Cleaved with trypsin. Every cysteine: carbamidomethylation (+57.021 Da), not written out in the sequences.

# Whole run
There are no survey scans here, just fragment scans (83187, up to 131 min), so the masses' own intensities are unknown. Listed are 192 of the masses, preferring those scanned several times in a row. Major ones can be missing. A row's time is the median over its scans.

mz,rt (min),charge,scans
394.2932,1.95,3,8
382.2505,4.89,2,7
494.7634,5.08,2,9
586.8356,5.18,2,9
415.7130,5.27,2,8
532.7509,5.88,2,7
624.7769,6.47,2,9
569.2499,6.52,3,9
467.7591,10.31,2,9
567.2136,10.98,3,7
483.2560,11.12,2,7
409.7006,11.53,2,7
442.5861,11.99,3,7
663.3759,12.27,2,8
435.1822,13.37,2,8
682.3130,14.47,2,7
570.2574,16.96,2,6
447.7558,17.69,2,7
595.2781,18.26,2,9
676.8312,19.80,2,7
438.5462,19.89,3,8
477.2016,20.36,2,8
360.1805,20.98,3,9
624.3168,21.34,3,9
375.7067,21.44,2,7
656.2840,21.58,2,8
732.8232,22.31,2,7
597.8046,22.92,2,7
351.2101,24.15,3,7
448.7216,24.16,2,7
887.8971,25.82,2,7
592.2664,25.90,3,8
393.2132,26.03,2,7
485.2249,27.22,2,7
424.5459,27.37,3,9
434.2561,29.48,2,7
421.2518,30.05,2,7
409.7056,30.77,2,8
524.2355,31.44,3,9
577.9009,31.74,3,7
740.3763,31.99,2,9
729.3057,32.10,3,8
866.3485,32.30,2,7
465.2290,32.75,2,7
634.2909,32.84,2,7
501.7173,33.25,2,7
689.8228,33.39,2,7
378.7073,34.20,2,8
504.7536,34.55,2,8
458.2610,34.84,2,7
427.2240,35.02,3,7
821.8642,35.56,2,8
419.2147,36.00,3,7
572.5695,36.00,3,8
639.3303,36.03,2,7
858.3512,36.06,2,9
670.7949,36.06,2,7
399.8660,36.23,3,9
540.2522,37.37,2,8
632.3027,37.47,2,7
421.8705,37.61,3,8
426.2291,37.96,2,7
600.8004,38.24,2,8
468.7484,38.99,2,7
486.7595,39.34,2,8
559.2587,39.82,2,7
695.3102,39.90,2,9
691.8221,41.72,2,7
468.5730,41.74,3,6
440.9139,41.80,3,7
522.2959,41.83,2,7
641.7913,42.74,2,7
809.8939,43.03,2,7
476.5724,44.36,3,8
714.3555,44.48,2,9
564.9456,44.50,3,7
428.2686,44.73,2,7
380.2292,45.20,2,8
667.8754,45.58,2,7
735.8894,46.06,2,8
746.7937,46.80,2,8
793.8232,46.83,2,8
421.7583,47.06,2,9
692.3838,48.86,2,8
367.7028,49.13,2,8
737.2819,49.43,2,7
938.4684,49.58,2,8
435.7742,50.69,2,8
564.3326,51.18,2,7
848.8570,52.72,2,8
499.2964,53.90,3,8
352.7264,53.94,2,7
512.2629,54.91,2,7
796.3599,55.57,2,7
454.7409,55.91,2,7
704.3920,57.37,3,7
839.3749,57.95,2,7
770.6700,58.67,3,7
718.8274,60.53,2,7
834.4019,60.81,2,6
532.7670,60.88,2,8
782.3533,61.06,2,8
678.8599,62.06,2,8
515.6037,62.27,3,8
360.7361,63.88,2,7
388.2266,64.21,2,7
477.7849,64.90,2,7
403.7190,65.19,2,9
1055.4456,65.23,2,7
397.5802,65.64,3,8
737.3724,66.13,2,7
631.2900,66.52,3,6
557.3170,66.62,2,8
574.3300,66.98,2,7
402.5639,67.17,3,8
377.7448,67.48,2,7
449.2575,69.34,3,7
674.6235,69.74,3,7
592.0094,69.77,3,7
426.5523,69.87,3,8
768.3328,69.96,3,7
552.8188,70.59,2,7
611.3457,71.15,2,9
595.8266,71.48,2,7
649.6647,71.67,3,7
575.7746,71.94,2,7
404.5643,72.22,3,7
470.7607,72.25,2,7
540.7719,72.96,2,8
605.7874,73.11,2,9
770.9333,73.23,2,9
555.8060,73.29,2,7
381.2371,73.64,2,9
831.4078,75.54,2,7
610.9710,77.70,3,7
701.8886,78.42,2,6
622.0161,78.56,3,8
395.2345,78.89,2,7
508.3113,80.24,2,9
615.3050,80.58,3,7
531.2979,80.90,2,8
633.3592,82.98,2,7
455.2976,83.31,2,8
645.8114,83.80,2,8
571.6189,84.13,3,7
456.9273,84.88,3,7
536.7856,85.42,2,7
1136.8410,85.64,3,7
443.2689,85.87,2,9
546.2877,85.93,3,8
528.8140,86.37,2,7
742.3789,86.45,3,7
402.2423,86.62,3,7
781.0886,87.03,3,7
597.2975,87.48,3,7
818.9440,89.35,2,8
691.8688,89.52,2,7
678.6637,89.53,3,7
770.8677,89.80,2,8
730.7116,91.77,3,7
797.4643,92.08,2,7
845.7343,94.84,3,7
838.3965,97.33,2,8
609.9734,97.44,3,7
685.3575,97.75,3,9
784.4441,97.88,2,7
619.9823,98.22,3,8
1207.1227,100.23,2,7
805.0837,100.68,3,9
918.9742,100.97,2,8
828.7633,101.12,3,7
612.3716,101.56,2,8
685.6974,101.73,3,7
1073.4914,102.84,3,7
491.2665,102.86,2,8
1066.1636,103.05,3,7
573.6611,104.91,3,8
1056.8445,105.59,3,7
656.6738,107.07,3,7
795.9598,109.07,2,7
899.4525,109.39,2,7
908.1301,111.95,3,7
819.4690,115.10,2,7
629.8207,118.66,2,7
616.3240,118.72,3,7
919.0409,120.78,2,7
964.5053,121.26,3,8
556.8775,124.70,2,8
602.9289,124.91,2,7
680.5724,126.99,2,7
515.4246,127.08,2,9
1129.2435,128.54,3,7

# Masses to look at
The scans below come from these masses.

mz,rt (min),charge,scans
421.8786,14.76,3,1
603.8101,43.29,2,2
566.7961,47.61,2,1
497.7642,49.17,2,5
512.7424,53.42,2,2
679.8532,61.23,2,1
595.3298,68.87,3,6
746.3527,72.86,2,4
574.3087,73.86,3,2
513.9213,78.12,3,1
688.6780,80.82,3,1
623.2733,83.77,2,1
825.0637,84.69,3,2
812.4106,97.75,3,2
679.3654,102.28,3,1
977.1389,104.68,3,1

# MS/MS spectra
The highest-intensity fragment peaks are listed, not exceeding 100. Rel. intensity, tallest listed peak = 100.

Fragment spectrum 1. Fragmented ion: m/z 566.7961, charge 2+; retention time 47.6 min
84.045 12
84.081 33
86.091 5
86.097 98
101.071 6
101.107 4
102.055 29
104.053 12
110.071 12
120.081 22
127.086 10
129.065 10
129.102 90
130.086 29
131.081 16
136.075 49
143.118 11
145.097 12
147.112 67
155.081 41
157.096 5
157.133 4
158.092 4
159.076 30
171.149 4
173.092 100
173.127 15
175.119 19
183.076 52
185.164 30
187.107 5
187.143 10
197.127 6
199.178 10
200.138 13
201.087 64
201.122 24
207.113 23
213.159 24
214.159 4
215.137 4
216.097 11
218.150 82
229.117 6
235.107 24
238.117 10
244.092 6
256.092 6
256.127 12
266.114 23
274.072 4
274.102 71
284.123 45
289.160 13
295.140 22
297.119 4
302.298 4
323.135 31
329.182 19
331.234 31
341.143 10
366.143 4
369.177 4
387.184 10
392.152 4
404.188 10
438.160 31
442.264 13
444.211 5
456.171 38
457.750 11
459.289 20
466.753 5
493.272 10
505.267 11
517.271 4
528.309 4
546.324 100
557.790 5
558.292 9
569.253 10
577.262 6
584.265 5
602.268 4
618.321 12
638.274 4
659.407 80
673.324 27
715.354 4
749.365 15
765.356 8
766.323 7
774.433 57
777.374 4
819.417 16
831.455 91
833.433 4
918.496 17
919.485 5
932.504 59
Annotation: imm(E-H2O) = 84.045, imm(K-NH3) = 84.081, imm(L/I) = 86.097, imm(Q) = 101.071, imm(K) = 101.107, a1 = 102.055, y1-H2O = 129.102, y1-NH3 = 130.086, int TG-CO = 131.081, y1 = 147.112, int TG = 159.076, a2 = 173.092, b2-H2O = 183.076, y2-H2O = 200.138, b2 = 201.087, y2-NH3 = 201.122, int SQ = 216.097, y2 = 218.150, int DL = 229.117, int TGD-H2O = 256.092, int TGD = 274.102, b3-H2O = 284.123, int LSQ = 329.182, y3 = 331.234, b4-H2O = 341.143, int TGDL = 387.184, y4-NH3 = 442.264, int DLSQ = 444.211, b5-H2O = 456.171, y9-H2O++ = 457.750, y4 = 459.289, y9++ = 466.753, y10-H2O++ = 493.272, y5-H2O = 528.309, y5 = 546.324, precursor-H2O++ = 557.790, b6-H2O = 569.253, y6 = 659.407, y7 = 774.433, y8 = 831.455, y9 = 932.504
Ranked matches: {"EATGDLSQIAK": "confident"}

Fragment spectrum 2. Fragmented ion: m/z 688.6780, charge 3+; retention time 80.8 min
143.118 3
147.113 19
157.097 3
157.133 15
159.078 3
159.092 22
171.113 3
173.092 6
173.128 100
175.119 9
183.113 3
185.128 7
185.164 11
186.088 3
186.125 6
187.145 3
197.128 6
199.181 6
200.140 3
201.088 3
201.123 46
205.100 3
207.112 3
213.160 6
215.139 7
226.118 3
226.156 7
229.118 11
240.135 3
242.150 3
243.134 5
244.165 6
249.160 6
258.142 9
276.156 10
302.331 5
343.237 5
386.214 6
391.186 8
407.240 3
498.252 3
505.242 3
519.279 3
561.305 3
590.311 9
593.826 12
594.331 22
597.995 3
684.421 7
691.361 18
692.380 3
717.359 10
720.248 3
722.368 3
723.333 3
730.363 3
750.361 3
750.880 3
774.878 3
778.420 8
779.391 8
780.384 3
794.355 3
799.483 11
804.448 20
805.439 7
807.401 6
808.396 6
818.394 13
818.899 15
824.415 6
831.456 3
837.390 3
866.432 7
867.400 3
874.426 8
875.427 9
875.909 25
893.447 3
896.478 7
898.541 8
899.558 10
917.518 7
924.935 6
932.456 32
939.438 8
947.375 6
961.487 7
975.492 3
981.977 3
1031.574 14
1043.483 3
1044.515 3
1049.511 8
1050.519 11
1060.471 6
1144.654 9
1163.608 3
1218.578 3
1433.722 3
Annotation: y1 = 147.113, int TA = 173.092, a2 = 173.128, b2-H2O = 183.113, int VL-CO = 185.164, int LT-CO = 187.145, int LT-H2O = 197.128, int AK = 200.140, b2 = 201.123, int VL = 213.160, int LT = 215.139, int LD = 229.118, int EL = 243.134, y2-H2O = 258.142, y2 = 276.156, y3 = 391.186, b5-H2O = 498.252, y4 = 519.279, y5 = 590.311, y6 = 691.361, y12++ = 717.359, y13++ = 774.878, y7 = 804.448, y14++ = 818.394, y14++ isotope = 818.899, y15-NH3++ = 867.400, y15++ = 875.909, y8 = 917.518, y16++ = 932.456, y17++ = 981.977, y9 = 1031.574, y10 = 1144.654, y12 = 1433.722
Ranked matches: {"TVLDSDCELNILTAKDEK": "possible", "TVIDSDCELNILTAKDEK": "possible"}
Mass alone cannot separate the I and L versions.

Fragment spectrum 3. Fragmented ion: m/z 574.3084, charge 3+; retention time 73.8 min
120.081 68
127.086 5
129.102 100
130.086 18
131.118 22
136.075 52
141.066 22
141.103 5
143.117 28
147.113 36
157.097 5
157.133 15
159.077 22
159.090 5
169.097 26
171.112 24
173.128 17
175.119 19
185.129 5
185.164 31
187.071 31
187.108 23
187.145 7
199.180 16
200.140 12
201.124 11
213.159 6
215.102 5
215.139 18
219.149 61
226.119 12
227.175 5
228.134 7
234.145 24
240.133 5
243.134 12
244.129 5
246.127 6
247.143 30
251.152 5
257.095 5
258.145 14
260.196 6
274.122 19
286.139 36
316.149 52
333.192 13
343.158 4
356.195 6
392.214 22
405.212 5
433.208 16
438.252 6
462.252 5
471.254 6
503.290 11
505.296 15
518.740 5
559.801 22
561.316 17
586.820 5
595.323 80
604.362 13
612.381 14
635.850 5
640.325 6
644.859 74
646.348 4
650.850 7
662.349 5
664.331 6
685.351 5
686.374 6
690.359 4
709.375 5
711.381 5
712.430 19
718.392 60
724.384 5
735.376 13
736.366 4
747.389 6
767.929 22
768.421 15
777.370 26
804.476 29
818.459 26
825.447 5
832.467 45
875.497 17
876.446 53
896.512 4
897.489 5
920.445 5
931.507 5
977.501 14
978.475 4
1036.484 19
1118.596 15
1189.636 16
Annotation: imm(F) = 120.081, y1-H2O = 129.102, y1-NH3 = 130.086, y1 = 147.113, a2 = 159.077, b2 = 187.071, y2 = 234.145, a3 = 258.145, b3 = 286.139, int DVT = 316.149, a4 = 405.212, b4 = 433.208, y5 = 505.296, y6 = 604.362, y13-H2O++ = 635.850, y13++ = 644.859, y14-H2O++ = 709.375, y14++ = 718.392, b15-H2O++ = 735.376, y15++ = 767.929, y16++ = 825.447, y8 = 832.467
Ranked matches: {"ADVFEAGAKIDVTGISK": "confident"}

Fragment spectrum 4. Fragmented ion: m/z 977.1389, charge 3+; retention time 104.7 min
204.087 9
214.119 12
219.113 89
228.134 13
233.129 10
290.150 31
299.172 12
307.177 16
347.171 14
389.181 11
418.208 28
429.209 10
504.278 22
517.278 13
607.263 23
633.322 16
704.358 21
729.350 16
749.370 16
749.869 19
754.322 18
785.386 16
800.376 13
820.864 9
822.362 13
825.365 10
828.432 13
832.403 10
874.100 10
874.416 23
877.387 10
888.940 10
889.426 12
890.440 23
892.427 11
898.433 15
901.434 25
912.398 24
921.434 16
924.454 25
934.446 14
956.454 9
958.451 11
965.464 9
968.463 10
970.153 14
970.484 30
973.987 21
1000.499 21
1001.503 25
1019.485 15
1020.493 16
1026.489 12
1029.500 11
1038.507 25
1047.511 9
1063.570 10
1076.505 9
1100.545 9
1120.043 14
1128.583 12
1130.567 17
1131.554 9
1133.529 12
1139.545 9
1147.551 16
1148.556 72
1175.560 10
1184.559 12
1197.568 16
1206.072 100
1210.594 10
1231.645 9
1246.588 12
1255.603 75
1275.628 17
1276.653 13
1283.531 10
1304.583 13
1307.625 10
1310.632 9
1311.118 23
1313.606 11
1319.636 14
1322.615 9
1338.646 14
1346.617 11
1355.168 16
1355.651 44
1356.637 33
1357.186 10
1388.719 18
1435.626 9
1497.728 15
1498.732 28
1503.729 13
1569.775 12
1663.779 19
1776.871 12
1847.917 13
Annotation: b2 = 219.113, int QV = 228.134, b3 = 290.150, int AQV = 299.172, int FAQ = 347.171, b4 = 418.208, y5 = 504.278, b5 = 517.278, y6 = 633.322, y7 = 704.358, y14++ = 832.403, y15++ = 888.940, y8 = 890.440, y16++ = 924.454, y17-NH3++ = 965.464, y17++ = 973.987, y9 = 1019.485, y9 isotope = 1020.493, y18-H2O++ = 1029.500, y18++ = 1038.507, y19++ = 1120.043, b11-H2O = 1133.529, b20-NH3++ = 1139.545, y10 = 1147.551, y20++ = 1148.556, y21-NH3++ = 1197.568, y21++ = 1206.072, y22++ = 1255.603, y11 = 1275.628, y23-H2O++ = 1310.632, y23-NH3++ = 1311.118, y23++ = 1319.636, y24-NH3++ = 1346.617, y24++ = 1355.168, y12 = 1388.719, y13 = 1503.729, y14 = 1663.779, y15 = 1776.871, y16 = 1847.917
Ranked matches: {"AFAQVDGYEVALCDIKQEWAEGGKDK isolated at M+2": "confident"}

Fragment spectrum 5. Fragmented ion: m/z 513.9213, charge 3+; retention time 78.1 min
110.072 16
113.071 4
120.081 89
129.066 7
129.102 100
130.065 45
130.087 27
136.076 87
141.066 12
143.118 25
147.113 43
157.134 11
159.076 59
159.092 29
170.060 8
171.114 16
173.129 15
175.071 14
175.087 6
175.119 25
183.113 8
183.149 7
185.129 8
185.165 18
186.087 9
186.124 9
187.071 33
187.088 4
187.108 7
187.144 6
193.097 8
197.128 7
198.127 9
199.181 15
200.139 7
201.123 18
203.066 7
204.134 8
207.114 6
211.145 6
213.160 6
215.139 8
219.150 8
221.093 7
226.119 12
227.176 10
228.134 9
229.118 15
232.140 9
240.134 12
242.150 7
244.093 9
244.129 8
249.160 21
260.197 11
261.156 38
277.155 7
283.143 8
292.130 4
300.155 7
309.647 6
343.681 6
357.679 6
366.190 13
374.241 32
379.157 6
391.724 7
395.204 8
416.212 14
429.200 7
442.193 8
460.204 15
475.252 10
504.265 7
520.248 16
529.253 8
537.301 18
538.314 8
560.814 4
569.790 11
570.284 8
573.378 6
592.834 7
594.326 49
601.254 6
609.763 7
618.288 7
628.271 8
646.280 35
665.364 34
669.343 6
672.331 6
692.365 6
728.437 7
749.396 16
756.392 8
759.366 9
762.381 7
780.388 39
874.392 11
Annotation: y1-H2O = 129.102, y1-NH3 = 130.087, imm(Y) = 136.076, y1 = 147.113, imm(W) = 159.092, a2 = 175.071, b2 = 203.066, int DAG = 244.093, y2-NH3 = 244.129, y2 = 261.156, int AGY = 292.130, int LDA = 300.155, y3 = 374.241, b4-H2O = 442.193, b4 = 460.204, y4 = 537.301, y5 = 594.326, a5 = 618.288, b5-H2O = 628.271, b5 = 646.280, y6 = 665.364, b6 = 759.366, y7-H2O = 762.381, y7 = 780.388, b7 = 874.392
Ranked matches: {"DSKEWLDAGYLNK isolated at M+1": "confident"}

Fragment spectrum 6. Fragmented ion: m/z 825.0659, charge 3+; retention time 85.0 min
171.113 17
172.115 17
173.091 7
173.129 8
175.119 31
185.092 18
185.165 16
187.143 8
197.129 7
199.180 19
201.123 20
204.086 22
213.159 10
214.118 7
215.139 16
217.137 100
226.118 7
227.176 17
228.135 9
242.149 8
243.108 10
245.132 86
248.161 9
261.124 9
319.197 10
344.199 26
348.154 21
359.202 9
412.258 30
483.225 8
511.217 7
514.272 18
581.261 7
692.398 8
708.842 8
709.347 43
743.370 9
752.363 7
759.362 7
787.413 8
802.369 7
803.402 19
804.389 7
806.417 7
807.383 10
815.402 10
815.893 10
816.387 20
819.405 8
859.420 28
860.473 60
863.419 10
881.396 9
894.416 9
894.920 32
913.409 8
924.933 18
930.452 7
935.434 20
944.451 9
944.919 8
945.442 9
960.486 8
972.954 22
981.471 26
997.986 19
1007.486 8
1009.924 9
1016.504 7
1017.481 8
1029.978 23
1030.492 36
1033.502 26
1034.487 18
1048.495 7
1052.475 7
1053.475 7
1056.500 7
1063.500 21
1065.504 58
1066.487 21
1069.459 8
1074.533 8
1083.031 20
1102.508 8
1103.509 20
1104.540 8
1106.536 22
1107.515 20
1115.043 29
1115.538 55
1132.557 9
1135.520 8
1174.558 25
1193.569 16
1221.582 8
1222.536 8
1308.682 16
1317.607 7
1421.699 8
Annotation: a2 = 217.137, int ANG = 243.108, b2 = 245.132, y2 = 248.161, y3 = 319.197, b3 = 344.199, y8 = 860.473, y17++ = 894.920, y18++ = 944.451, y19++ = 972.954, y20-CH4SO++ = 997.986, y20++ = 1029.978, y21-CH4SO++ = 1033.502, y21-H2O++ = 1056.500, y21++ = 1065.504, y22-CH4SO++ = 1083.031, y22-NH3++ = 1106.536, y22++ = 1115.043, y22++ isotope = 1115.538
Ranked matches: {"MLVANGVTSVTEGANM[+15.9949]PTTLEATK plus a sodium ion in place of a proton (+21.982 Da), site not determined": "possible"}

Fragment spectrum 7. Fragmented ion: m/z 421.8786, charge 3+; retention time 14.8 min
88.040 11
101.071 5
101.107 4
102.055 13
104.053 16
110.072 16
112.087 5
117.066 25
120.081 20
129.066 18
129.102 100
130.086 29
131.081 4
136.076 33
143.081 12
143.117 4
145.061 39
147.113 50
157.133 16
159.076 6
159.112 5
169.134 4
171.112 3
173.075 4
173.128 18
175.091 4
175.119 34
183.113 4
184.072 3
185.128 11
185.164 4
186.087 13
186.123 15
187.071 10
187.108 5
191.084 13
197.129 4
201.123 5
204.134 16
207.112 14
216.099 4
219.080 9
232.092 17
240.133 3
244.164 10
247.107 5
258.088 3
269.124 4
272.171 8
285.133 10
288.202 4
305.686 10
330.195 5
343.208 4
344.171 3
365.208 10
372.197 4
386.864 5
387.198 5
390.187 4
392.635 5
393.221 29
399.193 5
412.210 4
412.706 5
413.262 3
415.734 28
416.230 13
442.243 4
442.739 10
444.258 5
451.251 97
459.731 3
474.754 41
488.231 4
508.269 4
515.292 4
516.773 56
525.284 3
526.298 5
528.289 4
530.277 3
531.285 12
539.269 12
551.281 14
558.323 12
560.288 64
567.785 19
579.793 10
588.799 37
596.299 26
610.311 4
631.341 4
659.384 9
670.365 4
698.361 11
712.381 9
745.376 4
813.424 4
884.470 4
Annotation: imm(M) = 104.053, imm(R-NH3) = 112.087, a2 = 117.066, b2 = 145.061, y1 = 175.119, b3 = 232.092, y6++ = 365.208, y7++ = 415.734, y8-H2O++ = 442.243, y8-NH3++ = 442.739, y8++ = 451.251, y9++ = 516.773, y10-H2O++ = 551.281, y10++ = 560.288, y11-H2O++ = 579.793, y11++ = 588.799, y6-NH3 = 712.381, y7-NH3 = 813.424, y8-NH3 = 884.470
Ranked matches: {"SGSMATGNRLNR": "confident"}

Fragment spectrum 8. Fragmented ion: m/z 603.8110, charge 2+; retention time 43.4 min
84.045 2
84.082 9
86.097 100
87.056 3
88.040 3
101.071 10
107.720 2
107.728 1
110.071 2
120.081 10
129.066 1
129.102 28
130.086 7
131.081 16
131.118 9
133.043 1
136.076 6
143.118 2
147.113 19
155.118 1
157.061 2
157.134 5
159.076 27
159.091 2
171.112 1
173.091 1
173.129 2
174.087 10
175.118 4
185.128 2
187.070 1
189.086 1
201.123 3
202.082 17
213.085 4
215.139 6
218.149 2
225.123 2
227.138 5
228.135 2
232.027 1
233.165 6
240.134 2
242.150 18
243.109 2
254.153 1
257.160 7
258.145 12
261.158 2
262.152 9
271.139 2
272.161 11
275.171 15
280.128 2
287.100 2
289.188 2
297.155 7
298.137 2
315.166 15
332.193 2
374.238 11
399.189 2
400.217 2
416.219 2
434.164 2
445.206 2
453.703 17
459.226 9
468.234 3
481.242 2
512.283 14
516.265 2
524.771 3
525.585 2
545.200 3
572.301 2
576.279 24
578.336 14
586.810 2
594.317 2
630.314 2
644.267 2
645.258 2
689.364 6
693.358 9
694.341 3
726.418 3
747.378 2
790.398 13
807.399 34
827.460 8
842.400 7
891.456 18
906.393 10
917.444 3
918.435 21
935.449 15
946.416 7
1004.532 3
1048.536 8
Annotation: imm(Q-NH3) = 84.045, imm(K-NH3) = 84.082, imm(L/I) = 86.097, imm(N) = 87.056, imm(D) = 88.040, imm(Q) = 101.071, imm(F) = 120.081, y1-H2O = 129.102, y1-NH3 = 130.086, a2 = 131.081, y1 = 147.113, int AL-CO = 157.134, b2 = 159.076, int AL = 185.128, int VQ = 228.135, int LQ = 242.150, int QN = 243.109, b3-H2O = 254.153, y2-H2O = 257.160, y2-NH3 = 258.145, b3 = 272.161, y2 = 275.171, int NDG = 287.100, y3 = 374.238, b4 = 400.217, int NDGF = 434.164, y8-H2O++ = 459.226, y8++ = 468.234, y9-NH3++ = 516.265, y9++ = 524.771, y5 = 578.336, y6 = 693.358, y7 = 807.399, y8-H2O = 917.444, y8-NH3 = 918.435, y8 = 935.449, y9 = 1048.536
Ranked matches: {"SALQNDGFVQK": "confident"}

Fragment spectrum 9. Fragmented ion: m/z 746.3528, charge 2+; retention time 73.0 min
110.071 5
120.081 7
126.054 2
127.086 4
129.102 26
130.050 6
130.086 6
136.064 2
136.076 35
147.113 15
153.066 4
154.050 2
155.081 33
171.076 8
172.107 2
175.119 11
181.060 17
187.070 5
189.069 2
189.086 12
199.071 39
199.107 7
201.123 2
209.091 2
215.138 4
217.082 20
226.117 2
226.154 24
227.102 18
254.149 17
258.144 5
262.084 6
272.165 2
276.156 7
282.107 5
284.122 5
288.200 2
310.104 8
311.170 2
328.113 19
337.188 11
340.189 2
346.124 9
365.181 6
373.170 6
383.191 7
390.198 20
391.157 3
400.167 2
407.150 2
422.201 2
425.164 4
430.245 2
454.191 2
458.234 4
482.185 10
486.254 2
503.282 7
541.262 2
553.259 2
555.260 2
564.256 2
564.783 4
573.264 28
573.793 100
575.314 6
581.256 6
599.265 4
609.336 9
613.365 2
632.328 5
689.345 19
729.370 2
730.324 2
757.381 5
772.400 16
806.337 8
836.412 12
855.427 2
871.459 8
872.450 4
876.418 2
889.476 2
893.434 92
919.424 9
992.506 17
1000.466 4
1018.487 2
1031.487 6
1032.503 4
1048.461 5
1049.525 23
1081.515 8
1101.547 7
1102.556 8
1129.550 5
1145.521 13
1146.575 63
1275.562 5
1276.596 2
Annotation: imm(F) = 120.081, int PG-CO = 127.086, y1-H2O = 129.102, y1-NH3 = 130.086, y1 = 147.113, int PG = 155.081, int DA = 187.070, a2 = 189.086, b2-H2O = 199.071, int EP-CO = 199.107, int EP-H2O = 209.091, b2 = 217.082, int EP = 227.102, int PGV = 254.149, y2-H2O = 258.144, y2 = 276.156, int EPG = 284.122, int PGVG = 311.170, b3-H2O = 328.113, b3 = 346.124, y3-NH3 = 373.170, int EPGV = 383.191, y3 = 390.198, b4-H2O = 425.164, b5-H2O = 482.185, y4-NH3 = 486.254, y4 = 503.282, y11-H2O++ = 564.783, int PGVGFD = 573.264, y11++ = 573.793, b6-H2O = 581.256, b6 = 599.265, y6 = 689.345, y7 = 836.412, y8 = 893.434, y9 = 992.506, y10-NH3 = 1032.503, y10 = 1049.525, y11-NH3 = 1129.550, y11 = 1146.575
Ranked matches: {"ESEPGVGFDALNEK": "confident"}

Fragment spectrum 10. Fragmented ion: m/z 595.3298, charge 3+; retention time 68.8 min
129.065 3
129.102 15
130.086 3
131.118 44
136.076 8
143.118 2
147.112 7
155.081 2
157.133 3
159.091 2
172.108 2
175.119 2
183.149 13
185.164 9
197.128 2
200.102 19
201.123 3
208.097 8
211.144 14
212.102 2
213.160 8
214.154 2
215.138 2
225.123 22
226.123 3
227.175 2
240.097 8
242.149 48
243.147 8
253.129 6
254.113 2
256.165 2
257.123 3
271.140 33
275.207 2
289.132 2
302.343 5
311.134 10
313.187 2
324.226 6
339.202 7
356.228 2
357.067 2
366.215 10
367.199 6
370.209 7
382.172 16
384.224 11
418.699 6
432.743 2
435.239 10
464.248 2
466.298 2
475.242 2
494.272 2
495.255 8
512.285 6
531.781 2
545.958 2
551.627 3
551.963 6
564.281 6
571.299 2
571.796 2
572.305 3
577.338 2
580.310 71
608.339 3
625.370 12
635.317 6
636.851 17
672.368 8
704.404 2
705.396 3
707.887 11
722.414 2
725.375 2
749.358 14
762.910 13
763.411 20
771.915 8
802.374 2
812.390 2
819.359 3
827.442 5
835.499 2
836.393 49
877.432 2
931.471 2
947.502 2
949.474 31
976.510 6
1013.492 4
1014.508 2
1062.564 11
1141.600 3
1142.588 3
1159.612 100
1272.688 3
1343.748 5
Annotation: y1-H2O = 129.102, y1-NH3 = 130.086, y1 = 147.112, int QA-CO = 172.108, int LP-CO = 183.149, int QA = 200.102, int LS = 201.123, int LP = 211.144, a2 = 214.154, b2-NH3 = 225.123, int LL = 227.175, b2 = 242.149, int AAL = 256.165, int QQ = 257.123, int QAA = 271.140, y2 = 275.207, int CK = 289.132, int LPL = 324.226, b3 = 370.209, int QAAL = 384.224, y7++ = 418.699, y3 = 435.239, y8++ = 475.242, b5-H2O = 494.272, b5-NH3 = 495.255, b5 = 512.285, y9++ = 531.781, y4 = 564.281, y10-H2O++ = 571.299, y10-NH3++ = 571.796, y10++ = 580.310, b6-NH3 = 608.339, b6 = 625.370, y5 = 635.317, y11++ = 636.851, y12++ = 672.368, b7-H2O = 704.404, b7-NH3 = 705.396, y13++ = 707.887, b7 = 722.414, y6 = 749.358, y14-H2O++ = 762.910, y14-NH3++ = 763.411, y14++ = 771.915, y7-NH3 = 819.359, y15-NH3++ = 827.442, b8 = 835.499, y7 = 836.393, y8-H2O = 931.471, y8 = 949.474, y9 = 1062.564, y10-H2O = 1141.600, y10-NH3 = 1142.588, y10 = 1159.612, y11 = 1272.688, y12 = 1343.748
Ranked matches: {"LQQAALPLLSNAECKK": "confident"}

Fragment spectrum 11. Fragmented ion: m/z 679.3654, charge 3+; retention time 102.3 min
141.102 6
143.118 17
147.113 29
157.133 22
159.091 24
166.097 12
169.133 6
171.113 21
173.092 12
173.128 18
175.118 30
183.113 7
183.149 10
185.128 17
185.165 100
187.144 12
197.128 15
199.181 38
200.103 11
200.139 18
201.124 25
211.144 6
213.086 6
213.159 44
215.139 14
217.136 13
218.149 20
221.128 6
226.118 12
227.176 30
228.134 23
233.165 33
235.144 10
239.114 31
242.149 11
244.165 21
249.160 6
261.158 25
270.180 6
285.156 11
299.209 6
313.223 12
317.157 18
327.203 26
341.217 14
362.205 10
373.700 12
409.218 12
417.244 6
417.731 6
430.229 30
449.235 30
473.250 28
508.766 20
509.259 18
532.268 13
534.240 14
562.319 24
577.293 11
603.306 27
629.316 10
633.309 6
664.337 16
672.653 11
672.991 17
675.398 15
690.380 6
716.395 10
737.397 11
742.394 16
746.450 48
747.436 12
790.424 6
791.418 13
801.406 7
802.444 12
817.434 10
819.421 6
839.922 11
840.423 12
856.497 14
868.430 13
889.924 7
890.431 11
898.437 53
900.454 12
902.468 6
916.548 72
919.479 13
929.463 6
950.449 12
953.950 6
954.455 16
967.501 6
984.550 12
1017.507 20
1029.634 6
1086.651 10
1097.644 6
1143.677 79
Annotation: y1 = 147.113, y2-H2O = 200.139, y2-NH3 = 201.124, y2 = 218.149, b2 = 239.114, b6++ = 317.157, b7++ = 373.700, b8++ = 409.218, y4 = 430.229, b9++ = 473.250, b10++ = 508.766, b5 = 534.240, y5 = 577.293, b6 = 633.309, b13-NH3++ = 664.337, y6 = 690.380, b8 = 817.434, b17-NH3++ = 900.454, y8-NH3 = 902.468, y8 = 919.479
Ranked matches: {"HTASHVLAQAVQTLFPDAK isolated at M+2": "confident"}

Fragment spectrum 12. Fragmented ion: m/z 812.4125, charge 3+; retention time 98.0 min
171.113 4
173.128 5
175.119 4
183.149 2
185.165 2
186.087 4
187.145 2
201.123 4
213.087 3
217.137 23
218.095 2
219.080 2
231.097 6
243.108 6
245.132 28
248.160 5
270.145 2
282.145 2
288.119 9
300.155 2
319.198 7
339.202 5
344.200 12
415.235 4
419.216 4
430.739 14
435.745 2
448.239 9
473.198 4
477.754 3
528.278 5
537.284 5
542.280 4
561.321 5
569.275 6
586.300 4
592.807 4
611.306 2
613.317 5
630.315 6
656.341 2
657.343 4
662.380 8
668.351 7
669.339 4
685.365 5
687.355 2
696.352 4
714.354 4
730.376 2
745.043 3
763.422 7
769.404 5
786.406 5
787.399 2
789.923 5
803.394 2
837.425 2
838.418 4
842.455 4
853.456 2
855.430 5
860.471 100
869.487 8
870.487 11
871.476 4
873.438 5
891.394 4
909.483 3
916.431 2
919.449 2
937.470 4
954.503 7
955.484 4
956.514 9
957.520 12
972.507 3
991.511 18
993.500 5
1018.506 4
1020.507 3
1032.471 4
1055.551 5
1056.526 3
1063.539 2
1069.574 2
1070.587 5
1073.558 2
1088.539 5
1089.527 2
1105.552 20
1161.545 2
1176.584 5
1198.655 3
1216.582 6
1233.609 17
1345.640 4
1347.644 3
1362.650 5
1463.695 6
Annotation: int VA = 171.113, int VT-CO = 173.128, int AN = 186.087, int VT = 201.123, int TE-H2O = 213.087, a2 = 217.137, int TE = 231.097, int ANG = 243.108, b2 = 245.132, y2 = 248.160, int PTT-H2O = 282.145, int TEG = 288.119, int PTT = 300.155, y3 = 319.198, b3 = 344.200, b4 = 415.235, y8++ = 430.739, y4 = 448.239, int PTTLE = 542.280, y5 = 561.321, b6-NH3 = 569.275, b6 = 586.300, int PTTLEA = 613.317, y6 = 662.380, b7-NH3 = 668.351, b7 = 685.365, y7 = 763.422, b8-NH3 = 769.404, b8 = 786.406, y8-H2O = 842.455, b9-H2O = 855.430, y8 = 860.471, b9 = 873.438, b10-H2O = 954.503, b10-NH3 = 955.484, b10 = 972.507, y9 = 991.511, b11-H2O = 1055.551, b11-NH3 = 1056.526, b11 = 1073.558, y10-NH3 = 1088.539, y10 = 1105.552, y11 = 1176.584, y12-NH3 = 1216.582, y12 = 1233.609, y13-NH3 = 1345.640, y13 = 1362.650, y14 = 1463.695
Ranked matches: {"MLVANGVTSVTEGANMPTTLEATK": "confident"}

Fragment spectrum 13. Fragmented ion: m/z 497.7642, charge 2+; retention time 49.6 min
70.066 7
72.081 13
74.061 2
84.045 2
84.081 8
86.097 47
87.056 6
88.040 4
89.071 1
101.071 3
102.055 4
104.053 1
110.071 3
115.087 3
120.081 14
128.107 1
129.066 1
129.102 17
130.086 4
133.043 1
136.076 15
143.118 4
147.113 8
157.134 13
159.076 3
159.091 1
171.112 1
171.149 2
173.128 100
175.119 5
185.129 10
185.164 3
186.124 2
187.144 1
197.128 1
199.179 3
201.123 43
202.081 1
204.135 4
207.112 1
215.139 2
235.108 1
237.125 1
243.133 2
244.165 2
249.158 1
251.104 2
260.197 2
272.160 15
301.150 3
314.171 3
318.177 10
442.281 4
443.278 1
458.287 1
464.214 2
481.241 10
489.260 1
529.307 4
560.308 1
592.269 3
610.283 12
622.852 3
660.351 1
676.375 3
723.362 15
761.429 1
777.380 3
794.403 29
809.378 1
Annotation: imm(E-H2O) = 84.045, imm(K-NH3) = 84.081, imm(L/I) = 86.097, imm(N) = 87.056, imm(E) = 102.055, y1-H2O = 129.102, y1-NH3 = 130.086, imm(Y) = 136.076, y1 = 147.113, int LA-CO = 157.134, a2 = 173.128, int LA = 185.129, y2-H2O = 186.124, b2 = 201.123, y2 = 204.135, int LE-CO = 215.139, int LE = 243.133, a3 = 244.165, b3 = 272.160, y3-NH3 = 301.150, int ALE = 314.171, y3 = 318.177, y4-NH3 = 464.214, y4 = 481.241, y5-H2O = 592.269, y5 = 610.283, y6 = 723.362, y7-NH3 = 777.380, y7 = 794.403
Ranked matches: {"SLALEYNGK": "confident"}

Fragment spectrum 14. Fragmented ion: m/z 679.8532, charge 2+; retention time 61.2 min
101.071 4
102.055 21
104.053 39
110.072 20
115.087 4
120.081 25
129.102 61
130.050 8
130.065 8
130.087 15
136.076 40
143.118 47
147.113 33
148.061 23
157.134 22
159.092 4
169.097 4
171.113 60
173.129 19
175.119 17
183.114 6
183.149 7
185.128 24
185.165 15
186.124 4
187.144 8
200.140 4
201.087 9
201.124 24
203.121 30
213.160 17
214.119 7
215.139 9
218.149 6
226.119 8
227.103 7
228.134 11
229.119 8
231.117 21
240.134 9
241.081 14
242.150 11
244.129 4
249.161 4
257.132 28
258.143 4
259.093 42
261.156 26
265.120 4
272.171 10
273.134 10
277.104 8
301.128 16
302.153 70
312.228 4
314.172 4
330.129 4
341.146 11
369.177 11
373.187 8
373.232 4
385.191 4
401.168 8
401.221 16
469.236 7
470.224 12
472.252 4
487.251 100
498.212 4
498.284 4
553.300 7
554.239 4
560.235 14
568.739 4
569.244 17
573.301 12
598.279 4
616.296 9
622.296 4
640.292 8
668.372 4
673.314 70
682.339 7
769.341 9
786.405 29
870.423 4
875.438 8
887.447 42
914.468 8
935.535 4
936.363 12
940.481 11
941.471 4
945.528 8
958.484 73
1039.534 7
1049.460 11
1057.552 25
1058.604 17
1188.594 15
Annotation: imm(E) = 102.055, imm(M) = 104.053, y1-H2O = 129.102, y1-NH3 = 130.087, a2 = 143.118, y1 = 147.113, b2 = 171.113, int TL-CO = 187.144, int VM-CO = 203.121, int TL = 215.139, int EP = 227.103, int VM = 231.117, y2-NH3 = 244.129, y2 = 261.156, b3 = 302.153, int PEN = 341.146, y7-NH3++ = 385.191, b4 = 401.221, y4-H2O = 469.236, y4-NH3 = 470.224, y4 = 487.251, b6 = 573.301, y5-H2O = 598.279, y5 = 616.296, y6 = 673.314, y7 = 786.405, y8-NH3 = 870.423, y8 = 887.447, y9-H2O = 940.481, y9 = 958.484, y10-H2O = 1039.534, y10 = 1057.552, y11 = 1188.594
Ranked matches: {"AVMVATLGEPENK": "confident"}

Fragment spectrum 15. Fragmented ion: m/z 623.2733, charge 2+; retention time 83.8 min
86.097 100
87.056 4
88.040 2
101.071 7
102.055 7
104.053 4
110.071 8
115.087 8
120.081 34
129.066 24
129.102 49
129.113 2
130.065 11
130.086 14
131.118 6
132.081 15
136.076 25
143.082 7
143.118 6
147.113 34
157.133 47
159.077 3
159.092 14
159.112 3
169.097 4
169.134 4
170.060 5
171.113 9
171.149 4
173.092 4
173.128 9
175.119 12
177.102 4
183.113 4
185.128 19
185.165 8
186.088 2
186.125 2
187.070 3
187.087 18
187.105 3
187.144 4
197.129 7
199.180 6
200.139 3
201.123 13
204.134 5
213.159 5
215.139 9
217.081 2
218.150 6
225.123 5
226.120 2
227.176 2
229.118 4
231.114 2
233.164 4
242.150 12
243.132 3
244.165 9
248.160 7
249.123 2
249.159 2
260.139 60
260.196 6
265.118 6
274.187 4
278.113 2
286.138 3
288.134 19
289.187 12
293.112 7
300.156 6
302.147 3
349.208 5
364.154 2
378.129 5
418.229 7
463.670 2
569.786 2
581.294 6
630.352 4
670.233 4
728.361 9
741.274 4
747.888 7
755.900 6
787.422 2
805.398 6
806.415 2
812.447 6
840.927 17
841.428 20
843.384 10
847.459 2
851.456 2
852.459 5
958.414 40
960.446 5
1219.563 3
Annotation: imm(D) = 88.040, imm(E) = 102.055, imm(F) = 120.081, y1-H2O = 129.102, y1-NH3 = 130.086, imm(Y) = 136.076, y1 = 147.113, imm(W) = 159.092, y2-H2O = 200.139, y2-NH3 = 201.123, y2 = 218.150, a2 = 260.139, b2 = 288.134, y3 = 289.187, int DDF = 378.129, y4 = 418.229, y5 = 581.294, y6 = 728.361, y7 = 843.384, y8 = 958.414
Ranked matches: {"TWDDFYEAAK": "confident"}

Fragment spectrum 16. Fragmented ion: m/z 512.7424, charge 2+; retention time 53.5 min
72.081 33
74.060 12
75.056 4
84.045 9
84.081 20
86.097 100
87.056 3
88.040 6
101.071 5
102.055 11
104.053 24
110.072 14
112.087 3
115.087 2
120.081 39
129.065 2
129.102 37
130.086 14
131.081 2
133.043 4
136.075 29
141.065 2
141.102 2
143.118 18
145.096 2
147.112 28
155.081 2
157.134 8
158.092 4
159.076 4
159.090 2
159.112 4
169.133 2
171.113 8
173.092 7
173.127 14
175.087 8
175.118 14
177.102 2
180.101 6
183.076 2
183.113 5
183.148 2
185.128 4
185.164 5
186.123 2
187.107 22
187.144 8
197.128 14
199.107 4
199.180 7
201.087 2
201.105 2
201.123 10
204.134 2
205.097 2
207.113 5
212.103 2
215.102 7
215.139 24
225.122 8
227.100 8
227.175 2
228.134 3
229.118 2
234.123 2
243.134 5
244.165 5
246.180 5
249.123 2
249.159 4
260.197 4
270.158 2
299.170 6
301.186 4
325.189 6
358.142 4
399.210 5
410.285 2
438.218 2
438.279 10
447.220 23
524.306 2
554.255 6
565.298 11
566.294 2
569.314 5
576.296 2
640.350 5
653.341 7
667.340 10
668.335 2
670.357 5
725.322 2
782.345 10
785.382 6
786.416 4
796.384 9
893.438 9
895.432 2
Annotation: imm(V) = 72.081, imm(E-H2O) = 84.045, imm(K-NH3) = 84.081, imm(L/I) = 86.097, imm(D) = 88.040, a1 = 102.055, imm(F) = 120.081, y1-H2O = 129.102, y1-NH3 = 130.086, imm(C(cam)) = 133.043, y1 = 147.112, a2 = 215.139, b2-H2O = 225.122, b2 = 243.134, y2 = 246.180, y5 = 565.298, y6 = 725.322, y7 = 782.345, y8 = 895.432
Ranked matches: {"EIGCGDFVK": "possible", "ELGCGDFVK": "unlikely"}
Mass alone cannot separate the I and L versions.

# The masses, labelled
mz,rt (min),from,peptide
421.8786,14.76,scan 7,SGSMATGNRLNR
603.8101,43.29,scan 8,SALQNDGFVQK
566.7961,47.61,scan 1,EATGDLSQIAK
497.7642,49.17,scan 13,SLALEYNGK
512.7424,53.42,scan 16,EIGCGDFVK (I or L uncertain)
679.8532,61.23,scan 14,AVMVATLGEPENK
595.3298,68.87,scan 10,LQQAALPLLSNAECKK
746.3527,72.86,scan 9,ESEPGVGFDALNEK
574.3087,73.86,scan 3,ADVFEAGAKIDVTGISK
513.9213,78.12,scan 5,DSKEWLDAGYLNK isolated at M+1
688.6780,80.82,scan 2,TVLDSDCELNILTAKDEK (I or L uncertain)
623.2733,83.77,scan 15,TWDDFYEAAK
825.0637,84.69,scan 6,MLVANGVTSVTEGANM[+15.9949]PTTLEATK with a sodium ion in place of a proton (+21.982 Da); the site is not settled (only a guess)
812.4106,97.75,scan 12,MLVANGVTSVTEGANMPTTLEATK
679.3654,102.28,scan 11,HTASHVLAQAVQTLFPDAK isolated at M+2
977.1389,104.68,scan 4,AFAQVDGYEVALCDIKQEWAEGGKDK isolated at M+2